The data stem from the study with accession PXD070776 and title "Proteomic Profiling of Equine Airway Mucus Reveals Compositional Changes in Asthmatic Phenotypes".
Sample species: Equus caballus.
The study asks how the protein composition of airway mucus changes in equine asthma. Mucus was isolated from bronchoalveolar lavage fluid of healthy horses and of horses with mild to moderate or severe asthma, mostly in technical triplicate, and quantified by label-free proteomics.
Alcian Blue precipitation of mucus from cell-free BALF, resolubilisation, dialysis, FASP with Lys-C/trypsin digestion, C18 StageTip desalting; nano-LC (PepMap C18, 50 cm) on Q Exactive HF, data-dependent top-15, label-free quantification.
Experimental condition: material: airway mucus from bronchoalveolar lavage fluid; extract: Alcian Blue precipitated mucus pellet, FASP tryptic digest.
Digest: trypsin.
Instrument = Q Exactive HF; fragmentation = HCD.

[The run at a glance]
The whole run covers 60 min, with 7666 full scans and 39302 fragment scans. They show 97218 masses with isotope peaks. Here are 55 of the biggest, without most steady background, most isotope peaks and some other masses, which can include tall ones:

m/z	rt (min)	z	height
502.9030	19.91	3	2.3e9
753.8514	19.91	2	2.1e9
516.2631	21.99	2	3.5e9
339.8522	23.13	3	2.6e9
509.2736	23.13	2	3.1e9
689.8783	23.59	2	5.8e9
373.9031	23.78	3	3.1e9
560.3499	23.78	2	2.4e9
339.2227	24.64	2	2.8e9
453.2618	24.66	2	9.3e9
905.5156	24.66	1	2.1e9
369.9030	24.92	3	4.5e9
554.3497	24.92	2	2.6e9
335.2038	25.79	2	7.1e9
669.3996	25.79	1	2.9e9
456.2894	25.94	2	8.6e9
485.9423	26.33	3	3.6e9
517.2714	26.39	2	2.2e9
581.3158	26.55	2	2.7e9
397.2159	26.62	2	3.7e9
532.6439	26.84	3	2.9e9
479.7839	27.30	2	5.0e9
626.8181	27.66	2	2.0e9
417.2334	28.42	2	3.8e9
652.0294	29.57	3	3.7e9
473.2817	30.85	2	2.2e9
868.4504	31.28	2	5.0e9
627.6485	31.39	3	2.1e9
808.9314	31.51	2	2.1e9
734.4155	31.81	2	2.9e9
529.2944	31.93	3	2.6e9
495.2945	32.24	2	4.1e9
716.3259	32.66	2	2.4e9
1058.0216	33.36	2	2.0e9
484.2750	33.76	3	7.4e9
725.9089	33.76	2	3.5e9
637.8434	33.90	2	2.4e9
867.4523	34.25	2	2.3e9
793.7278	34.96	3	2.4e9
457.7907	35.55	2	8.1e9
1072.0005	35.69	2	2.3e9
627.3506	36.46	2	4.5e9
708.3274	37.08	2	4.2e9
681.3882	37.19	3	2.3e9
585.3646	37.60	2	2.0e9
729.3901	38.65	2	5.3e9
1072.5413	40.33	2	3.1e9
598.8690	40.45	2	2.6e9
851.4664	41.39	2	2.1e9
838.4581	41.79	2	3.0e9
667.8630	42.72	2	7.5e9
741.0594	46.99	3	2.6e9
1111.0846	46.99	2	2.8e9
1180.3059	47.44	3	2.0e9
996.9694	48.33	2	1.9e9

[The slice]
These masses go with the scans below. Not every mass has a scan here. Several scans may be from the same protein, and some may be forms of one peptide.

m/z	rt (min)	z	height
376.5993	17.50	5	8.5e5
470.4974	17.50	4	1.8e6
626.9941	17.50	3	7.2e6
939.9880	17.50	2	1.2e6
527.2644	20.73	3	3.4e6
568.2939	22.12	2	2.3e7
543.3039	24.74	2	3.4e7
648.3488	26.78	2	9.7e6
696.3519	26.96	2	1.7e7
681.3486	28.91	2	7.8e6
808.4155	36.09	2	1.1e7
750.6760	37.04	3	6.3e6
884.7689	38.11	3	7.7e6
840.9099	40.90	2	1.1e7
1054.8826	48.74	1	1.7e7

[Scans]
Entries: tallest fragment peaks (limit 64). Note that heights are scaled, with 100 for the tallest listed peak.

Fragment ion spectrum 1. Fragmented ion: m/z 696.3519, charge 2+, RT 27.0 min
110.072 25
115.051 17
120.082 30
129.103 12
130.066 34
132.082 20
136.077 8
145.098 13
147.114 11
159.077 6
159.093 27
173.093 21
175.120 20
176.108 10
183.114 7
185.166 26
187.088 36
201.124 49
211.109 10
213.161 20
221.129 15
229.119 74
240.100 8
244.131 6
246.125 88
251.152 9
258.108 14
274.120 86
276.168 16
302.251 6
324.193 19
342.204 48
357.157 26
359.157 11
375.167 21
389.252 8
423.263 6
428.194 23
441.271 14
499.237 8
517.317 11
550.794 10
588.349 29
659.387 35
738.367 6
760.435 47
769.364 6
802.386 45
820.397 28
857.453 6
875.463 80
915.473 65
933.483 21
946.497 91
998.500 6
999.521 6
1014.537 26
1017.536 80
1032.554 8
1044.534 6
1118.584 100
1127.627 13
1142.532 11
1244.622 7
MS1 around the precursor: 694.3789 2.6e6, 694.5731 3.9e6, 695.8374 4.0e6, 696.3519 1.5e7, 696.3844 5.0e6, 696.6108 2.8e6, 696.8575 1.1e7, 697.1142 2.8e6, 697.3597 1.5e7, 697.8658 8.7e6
Assigned peaks: y1 (175.120) | y2 (276.168) | y3 (389.252) | y4 (517.317) | y5 (588.349) | y6 (659.387) | y7 (760.435) | y8 (875.463) | y9 (946.497) | y10 (1017.536) | y11 (1118.584) | b2 (274.120) | b3 (375.167) | y8-H2O (857.453) | y10-H2O (999.521) | y11-H2O^2 (550.794) | b3-H2O (357.157) | b4-H2O (428.194) | b5-H2O (499.237) | a2 (246.125) | int(TA-CO) (145.098) | int(TA) (173.093) | int(TAA) (244.131) | int(AAD) (258.108) | int(TAAD) (359.157) | imm W (159.093)
Possible peptides:
* SWTAADTAAQITR - 99%

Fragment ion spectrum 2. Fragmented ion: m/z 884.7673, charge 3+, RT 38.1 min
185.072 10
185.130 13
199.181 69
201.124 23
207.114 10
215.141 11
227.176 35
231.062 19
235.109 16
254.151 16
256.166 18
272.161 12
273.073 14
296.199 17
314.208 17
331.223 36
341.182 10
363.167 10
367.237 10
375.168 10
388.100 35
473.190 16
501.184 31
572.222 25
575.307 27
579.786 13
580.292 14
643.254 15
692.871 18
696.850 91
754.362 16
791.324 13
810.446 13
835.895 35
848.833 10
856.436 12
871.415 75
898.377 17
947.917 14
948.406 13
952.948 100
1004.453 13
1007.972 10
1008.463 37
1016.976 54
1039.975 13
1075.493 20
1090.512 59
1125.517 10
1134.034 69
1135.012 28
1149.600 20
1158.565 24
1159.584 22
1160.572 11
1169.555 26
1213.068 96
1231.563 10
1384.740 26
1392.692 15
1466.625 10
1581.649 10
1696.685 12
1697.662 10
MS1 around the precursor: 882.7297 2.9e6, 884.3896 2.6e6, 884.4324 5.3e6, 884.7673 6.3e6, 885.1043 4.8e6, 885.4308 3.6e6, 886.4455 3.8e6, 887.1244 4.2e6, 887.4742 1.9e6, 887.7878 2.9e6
Assigned peaks: y2 (331.223) | y9 (1149.600) | y9^2 (575.307) | y12 (1392.692) | y12^2 (696.850) | y13^2 (754.362) | y14^2 (835.895) | y15^2 (871.415) | y16^2 (952.948) | y17^2 (1016.976) | y18^2 (1090.512) | y19^2 (1134.034) | y20^2 (1169.555) | y21^2 (1213.068) | b2 (227.176) | b3 (314.208) | y7-NH3 (856.436) | y17-H2O^2 (1007.972) | y17-NH3^2 (1008.463) | y19-NH3^2 (1125.517) | b3-H2O (296.199) | b4-H2O (367.237) | a2 (199.181) | int(IA) (185.130) | int(LS) (201.124) | int(SF-CO) (207.114) | int(SF) (235.109) | int(LSA-H2O) (254.151) | int(LSA) (272.161) | int(SFQ) (363.167)
Possible peptides:
* LLSASFQYAYDGADYIALNEDRR picked at isotope +1 - 99%

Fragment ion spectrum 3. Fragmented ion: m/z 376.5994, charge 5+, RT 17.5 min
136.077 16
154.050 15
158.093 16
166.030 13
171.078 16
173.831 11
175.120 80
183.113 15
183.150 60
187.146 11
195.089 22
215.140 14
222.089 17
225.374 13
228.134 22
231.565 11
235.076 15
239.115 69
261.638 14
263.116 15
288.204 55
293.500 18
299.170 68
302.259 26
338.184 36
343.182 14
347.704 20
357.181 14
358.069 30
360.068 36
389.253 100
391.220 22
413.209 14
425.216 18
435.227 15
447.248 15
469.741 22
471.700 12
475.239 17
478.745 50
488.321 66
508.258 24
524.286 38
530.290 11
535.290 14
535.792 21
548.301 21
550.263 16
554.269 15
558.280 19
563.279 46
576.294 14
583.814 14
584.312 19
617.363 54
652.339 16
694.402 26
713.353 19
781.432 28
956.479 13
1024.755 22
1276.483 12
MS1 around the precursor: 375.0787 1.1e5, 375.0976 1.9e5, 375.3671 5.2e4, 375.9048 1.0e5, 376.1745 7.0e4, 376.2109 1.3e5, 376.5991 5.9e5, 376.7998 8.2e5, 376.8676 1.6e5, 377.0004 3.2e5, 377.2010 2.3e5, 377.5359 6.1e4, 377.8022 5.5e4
Assigned peaks: y1 (175.120) | y2 (288.204) | y3 (389.253) | y4 (488.321) | y5 (617.363) | y7^2 (435.227) | y8 (956.479) | y8^2 (478.745) | y9^2 (535.290) | y10^2 (583.814) | y11^2 (652.339) | b2 (239.115) | b3 (338.184) | b5 (576.294) | b6 (713.353) | b6^2 (357.181) | b10^2 (563.279) | y1-NH3 (158.093) | y8-H2O^2 (469.741) | b5-H2O (558.280) | b10-H2O^2 (554.269) | int(TL-CO) (187.146) | int(TL) (215.140) | int(PISDH) (550.263) | y10^2 isotope (584.312)
Possible peptides:
* THVTHHPISDHEVTLR - 99%

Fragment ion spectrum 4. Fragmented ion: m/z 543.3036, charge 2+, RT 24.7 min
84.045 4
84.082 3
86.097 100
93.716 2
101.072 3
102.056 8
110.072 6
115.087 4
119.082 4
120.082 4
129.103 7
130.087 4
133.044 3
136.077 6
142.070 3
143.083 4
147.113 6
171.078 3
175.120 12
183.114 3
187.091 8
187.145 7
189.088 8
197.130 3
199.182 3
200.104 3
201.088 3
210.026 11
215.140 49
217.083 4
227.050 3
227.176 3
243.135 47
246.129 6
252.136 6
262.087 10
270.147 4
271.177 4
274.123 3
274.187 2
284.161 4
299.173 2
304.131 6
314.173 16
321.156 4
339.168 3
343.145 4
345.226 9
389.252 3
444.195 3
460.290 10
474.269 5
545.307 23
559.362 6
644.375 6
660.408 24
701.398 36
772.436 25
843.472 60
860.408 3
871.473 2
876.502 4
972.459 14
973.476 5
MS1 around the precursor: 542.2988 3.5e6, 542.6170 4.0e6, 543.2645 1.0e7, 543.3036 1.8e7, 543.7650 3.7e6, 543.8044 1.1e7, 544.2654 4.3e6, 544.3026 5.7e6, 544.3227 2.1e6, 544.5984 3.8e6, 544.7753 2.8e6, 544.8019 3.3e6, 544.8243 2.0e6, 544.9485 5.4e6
Assigned peaks: y1 (175.120) | y3 (345.226) | y4 (474.269) | y5 (545.307) | y6 (644.375) | y7 (701.398) | y8 (772.436) | y9 (843.472) | b2 (243.135) | b3 (314.173) | y2-NH3 (271.177) | a2 (215.140) | int(AA-CO) (115.087) | int(AA) (143.083) | int(AAG) (200.104) | int(EA) (201.088) | int(AAGV) (299.173) | imm E-H2O (84.045) | imm L/I (86.097) | imm E (102.056)
Possible peptides:
* LEAAGVAEGLR - 99%

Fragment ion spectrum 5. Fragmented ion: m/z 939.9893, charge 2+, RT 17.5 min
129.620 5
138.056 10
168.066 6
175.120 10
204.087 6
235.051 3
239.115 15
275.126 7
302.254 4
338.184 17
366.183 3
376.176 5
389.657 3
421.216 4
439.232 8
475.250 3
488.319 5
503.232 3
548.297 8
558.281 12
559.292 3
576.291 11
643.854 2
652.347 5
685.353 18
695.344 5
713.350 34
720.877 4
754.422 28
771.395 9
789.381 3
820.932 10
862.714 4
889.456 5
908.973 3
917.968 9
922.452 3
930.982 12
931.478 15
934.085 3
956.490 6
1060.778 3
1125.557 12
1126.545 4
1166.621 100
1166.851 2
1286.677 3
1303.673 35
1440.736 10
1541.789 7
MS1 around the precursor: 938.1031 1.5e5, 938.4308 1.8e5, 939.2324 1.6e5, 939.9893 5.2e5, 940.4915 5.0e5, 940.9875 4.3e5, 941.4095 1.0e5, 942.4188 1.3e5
Same neutral mass as scan 3, in a different charge state and at about the same time. Recurring here: that scan's b2, b3, b5, b6, y1, y4, y8 and y11^2.
Assigned peaks: y1 (175.120) | y4 (488.319) | y6 (754.422) | y8 (956.490) | y10 (1166.621) | y11 (1303.673) | y11^2 (652.347) | y12 (1440.736) | y12^2 (720.877) | y13 (1541.789) | y13^2 (771.395) | y14^2 (820.932) | y15^2 (889.456) | b2 (239.115) | b3 (338.184) | b4 (439.232) | b5 (576.291) | b6 (713.350) | b10 (1125.557) | b4-H2O (421.216) | b5-H2O (558.281) | b6-H2O (695.344) | a5 (548.297) | a6 (685.353) | precursor-H2O^2 (930.982) | precursor-NH3^2 (931.478) | int(HH) (275.126) | int(THH) (376.176)
Possible peptides:
* THVTHHPISDHEVTLR - 99%

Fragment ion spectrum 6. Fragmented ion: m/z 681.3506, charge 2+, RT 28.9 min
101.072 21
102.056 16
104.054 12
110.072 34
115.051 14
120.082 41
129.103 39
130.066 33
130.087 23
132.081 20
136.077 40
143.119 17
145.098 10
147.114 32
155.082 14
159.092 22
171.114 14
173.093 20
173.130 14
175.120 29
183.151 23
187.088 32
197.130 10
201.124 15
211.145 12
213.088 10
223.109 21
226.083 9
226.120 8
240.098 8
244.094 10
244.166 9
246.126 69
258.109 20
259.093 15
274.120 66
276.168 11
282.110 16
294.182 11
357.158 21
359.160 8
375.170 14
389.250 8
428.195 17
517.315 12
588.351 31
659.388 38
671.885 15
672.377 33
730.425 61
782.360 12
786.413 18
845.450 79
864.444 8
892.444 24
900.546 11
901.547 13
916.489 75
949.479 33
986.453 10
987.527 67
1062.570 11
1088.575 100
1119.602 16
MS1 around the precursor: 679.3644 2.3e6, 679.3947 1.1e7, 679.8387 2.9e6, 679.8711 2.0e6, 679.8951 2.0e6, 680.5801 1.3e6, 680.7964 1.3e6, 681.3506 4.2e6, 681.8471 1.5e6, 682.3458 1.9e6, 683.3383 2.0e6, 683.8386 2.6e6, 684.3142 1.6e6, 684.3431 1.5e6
Assigned peaks: y1 (175.120) | y2 (276.168) | y3 (389.250) | y4 (517.315) | y5 (588.351) | y6 (659.388) | y7 (730.425) | y8 (845.450) | y9 (916.489) | y10 (987.527) | y11 (1088.575) | b2 (274.120) | b3 (375.170) | b3-H2O (357.158) | b4-H2O (428.195) | a2 (246.126) | int(TA-CO) (145.098) | int(TA-H2O) (155.082) | int(TA) (173.093) | int(AAD) (258.109) | int(TAAD) (359.160) | imm Q (101.072) | imm W (159.092)
Possible peptides:
* SWTAADAAAQITR - 99%

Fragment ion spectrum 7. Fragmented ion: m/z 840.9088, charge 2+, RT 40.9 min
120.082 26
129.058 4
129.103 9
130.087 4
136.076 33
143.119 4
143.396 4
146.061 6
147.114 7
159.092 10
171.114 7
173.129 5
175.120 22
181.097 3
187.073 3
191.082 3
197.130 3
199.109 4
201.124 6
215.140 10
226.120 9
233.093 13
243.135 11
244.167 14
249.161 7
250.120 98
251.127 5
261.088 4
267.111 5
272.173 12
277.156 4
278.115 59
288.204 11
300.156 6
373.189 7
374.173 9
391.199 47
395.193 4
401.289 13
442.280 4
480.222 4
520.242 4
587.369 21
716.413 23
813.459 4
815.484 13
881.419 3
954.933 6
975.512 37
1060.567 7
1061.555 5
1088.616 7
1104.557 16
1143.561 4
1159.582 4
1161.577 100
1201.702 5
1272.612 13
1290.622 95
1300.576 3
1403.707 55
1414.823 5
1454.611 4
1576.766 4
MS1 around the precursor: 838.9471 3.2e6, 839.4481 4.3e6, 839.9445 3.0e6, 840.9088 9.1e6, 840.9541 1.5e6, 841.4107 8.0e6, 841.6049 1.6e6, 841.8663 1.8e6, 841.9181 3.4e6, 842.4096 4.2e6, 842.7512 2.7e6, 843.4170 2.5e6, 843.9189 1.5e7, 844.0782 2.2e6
Assigned peaks: y1 (175.120) | y2 (288.204) | y3 (401.289) | y4 (587.369) | y5 (716.413) | y6 (815.484) | y7 (975.512) | y8 (1104.557) | y9 (1161.577) | y10 (1290.622) | y11 (1403.707) | b2 (278.115) | b3 (391.199) | b4 (520.242) | y9-H2O (1143.561) | y10-H2O (1272.612) | b2-NH3 (261.088) | b3-H2O (373.189) | b3-NH3 (374.173) | a2 (250.120) | int(EG) (187.073) | int(LE-CO) (215.140) | int(LE) (243.135) | int(YL-CO) (249.161) | int(YL) (277.156) | int(LEG) (300.156) | imm Y (136.076) | imm W (159.092)
Possible peptides:
* NYLEGEC[Carbamidomethyl]VEWLLR - 99%

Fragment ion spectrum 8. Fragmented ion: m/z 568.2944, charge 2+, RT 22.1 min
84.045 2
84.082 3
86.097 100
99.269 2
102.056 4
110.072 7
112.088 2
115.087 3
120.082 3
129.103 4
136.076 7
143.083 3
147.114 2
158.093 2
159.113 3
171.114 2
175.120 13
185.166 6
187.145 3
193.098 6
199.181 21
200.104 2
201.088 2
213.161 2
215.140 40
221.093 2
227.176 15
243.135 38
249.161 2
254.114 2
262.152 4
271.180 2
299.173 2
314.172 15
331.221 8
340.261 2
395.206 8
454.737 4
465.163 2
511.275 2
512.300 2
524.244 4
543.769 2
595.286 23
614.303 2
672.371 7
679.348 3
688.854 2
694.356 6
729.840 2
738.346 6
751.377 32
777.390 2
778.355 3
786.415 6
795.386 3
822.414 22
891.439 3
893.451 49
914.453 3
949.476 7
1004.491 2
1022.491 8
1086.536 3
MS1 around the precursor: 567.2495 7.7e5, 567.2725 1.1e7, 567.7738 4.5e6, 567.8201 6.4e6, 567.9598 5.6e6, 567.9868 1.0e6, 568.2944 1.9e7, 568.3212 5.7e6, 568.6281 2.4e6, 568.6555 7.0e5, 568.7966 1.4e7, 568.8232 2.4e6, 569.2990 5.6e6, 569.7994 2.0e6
Assigned peaks: y1 (175.120) | y3 (395.206) | y4 (524.244) | y5 (595.286) | y6 (694.356) | y7 (751.377) | y8 (822.414) | y9 (893.451) | y10 (1022.491) | b2 (243.135) | b3 (314.172) | y1-NH3 (158.093) | y10-H2O (1004.491) | a2 (215.140) | int(AA-CO) (115.087) | int(AA) (143.083) | int(VA) (171.114) | int(GY-CO) (193.098) | int(AAG) (200.104) | int(EA) (201.088) | int(GY) (221.093) | int(AAGV) (299.173) | imm E-H2O (84.045) | imm L/I (86.097) | imm E (102.056) | imm R-NH3 (112.088) | imm Y (136.076)
Possible peptides:
* LEAAGVAEGYR - 99%

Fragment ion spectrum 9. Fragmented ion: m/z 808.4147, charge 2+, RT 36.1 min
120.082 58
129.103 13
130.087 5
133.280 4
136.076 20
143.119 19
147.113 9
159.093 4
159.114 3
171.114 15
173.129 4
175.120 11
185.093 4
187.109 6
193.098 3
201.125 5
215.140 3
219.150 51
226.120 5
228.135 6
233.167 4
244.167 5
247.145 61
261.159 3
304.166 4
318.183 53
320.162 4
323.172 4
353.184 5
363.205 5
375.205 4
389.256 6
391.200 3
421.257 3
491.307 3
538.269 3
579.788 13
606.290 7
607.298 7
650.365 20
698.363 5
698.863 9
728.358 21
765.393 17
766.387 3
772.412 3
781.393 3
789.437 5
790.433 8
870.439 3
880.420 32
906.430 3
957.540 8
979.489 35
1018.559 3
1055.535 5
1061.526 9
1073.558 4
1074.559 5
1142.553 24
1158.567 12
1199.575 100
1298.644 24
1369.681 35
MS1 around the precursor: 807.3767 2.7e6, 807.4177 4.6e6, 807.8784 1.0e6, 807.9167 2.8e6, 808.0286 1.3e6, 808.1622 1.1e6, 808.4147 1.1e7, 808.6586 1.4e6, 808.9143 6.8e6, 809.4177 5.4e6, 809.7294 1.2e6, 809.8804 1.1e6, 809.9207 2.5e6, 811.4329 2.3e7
Assigned peaks: y1 (175.120) | y3 (421.257) | y5 (650.365) | y6 (765.393) | y7 (880.420) | y8 (979.489) | y9 (1142.553) | y10 (1199.575) | y11 (1298.644) | y12 (1369.681) | b2 (247.145) | b3 (318.183) | a2 (219.150) | int(VA-CO) (143.119) | int(VA) (171.114) | int(AVG) (228.135) | int(VGY) (320.162) | int(QFV) (375.205) | int(AVGY) (391.200) | imm F (120.082) | imm Y (136.076)
Possible peptides:
* FVAVGYVDDTQFVR - 99%

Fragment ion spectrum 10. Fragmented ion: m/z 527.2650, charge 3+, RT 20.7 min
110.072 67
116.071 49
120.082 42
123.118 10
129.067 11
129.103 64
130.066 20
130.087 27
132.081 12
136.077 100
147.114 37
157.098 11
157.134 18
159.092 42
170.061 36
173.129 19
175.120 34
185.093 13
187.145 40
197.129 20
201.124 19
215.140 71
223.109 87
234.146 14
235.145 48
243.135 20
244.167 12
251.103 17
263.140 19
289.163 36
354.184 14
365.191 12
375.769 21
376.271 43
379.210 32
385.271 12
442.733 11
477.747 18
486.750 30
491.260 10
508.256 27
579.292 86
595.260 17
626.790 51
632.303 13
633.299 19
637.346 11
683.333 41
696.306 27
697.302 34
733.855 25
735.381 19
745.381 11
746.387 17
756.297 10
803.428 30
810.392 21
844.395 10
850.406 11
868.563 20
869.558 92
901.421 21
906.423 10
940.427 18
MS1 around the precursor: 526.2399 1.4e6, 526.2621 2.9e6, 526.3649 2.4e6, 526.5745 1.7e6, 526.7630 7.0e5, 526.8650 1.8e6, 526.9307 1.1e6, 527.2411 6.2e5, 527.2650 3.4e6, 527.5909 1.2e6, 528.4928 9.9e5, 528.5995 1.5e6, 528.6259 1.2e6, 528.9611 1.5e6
Assigned peaks: y1 (175.120) | y3 (379.210) | y4 (508.256) | y5 (579.292) | y7 (735.381) | y8 (850.406) | b5^2 (365.191) | b6 (844.395) | b7 (901.421) | imm F (120.082) | imm W (159.092)
Possible peptides:
* RKWEEDGVAEGFR picked at isotope +1 - 98%

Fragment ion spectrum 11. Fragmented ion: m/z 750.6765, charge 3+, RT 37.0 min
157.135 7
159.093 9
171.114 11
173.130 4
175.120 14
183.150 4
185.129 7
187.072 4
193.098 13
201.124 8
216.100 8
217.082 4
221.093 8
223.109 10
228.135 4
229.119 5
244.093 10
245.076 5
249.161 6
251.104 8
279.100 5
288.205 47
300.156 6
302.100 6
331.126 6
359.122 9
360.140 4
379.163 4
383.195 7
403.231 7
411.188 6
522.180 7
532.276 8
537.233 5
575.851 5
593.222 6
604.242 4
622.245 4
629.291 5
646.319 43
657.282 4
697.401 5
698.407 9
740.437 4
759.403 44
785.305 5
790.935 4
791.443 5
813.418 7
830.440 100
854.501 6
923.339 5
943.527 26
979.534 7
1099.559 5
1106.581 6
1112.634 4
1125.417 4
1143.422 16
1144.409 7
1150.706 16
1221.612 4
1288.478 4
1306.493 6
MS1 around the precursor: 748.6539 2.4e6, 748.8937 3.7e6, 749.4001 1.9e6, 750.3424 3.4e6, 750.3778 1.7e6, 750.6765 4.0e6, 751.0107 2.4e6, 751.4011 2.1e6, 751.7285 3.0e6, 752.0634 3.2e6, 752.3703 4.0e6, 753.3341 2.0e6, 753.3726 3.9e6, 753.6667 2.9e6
Assigned peaks: y1 (175.120) | y2 (288.205) | y3 (403.231) | y4 (532.276) | y5 (646.319) | y6 (759.403) | y7 (830.440) | y8 (943.527) | y9 (1106.581) | y10 (1221.612) | b2 (221.093) | b6 (622.245) | b7 (785.305) | b11 (1143.422) | b12 (1306.493) | y5-NH3 (629.291) | y7-NH3 (813.418) | b6-H2O (604.242) | b11-H2O (1125.417) | b12-H2O (1288.478) | a2 (193.098) | int(IA-CO) (157.135) | int(IA) (185.129) | int(DA) (187.072) | int(DL-CO) (201.124) | int(SQ) (216.100) | int(ED-CO) (217.082) | int(YS-CO) (223.109) | int(LN) (228.135) | int(DL) (229.119) | int(QD) (244.093) | int(ED) (245.076) | int(YS) (251.104) | int(YD) (279.100) | int(SQD) (331.126) | int(NED) (359.122) | int(YSQ) (379.163)
Possible peptides:
* GYSQDAYDGADYIALNEDLR picked at isotope +1 - 98%

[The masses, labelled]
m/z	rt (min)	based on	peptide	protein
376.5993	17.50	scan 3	THVTHHPISDHEVTLR	a variant or close relative of Eqca-16
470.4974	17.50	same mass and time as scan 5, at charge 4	THVTHHPISDHEVTLR	a variant or close relative of Eqca-16
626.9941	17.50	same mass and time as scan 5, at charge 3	THVTHHPISDHEVTLR	a variant or close relative of Eqca-16
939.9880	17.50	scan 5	THVTHHPISDHEVTLR	a variant or close relative of Eqca-16
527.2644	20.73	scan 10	RKWEEDGVAEGFR picked at isotope +1	a variant or close relative of Eqca-16
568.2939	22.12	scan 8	LEAAGVAEGYR	a variant or close relative of Eqca-16
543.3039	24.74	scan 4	LEAAGVAEGLR	Eqca-16
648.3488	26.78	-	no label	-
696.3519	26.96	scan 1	SWTAADTAAQITR	a variant or close relative of Eqca-16
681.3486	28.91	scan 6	SWTAADAAAQITR	a variant or close relative of Eqca-16
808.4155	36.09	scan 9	FVAVGYVDDTQFVR	a variant or close relative of Eqca-16
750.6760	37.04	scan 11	GYSQDAYDGADYIALNEDLR picked at isotope +1	Eqca-16
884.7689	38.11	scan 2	LLSASFQYAYDGADYIALNEDRR picked at isotope +1	a variant or close relative of Eqca-16
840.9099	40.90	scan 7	NYLEGEC[Carbamidomethyl]VEWLLR	a variant or close relative of Eqca-16
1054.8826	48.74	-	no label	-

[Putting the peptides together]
- Scans 1, 2, 3, 4, 5, 6, 7, 8, 9, 10 and 11: 10 peptides of MHC class I antigen (Eqca-16, Q0R0D3) or of its close relatives.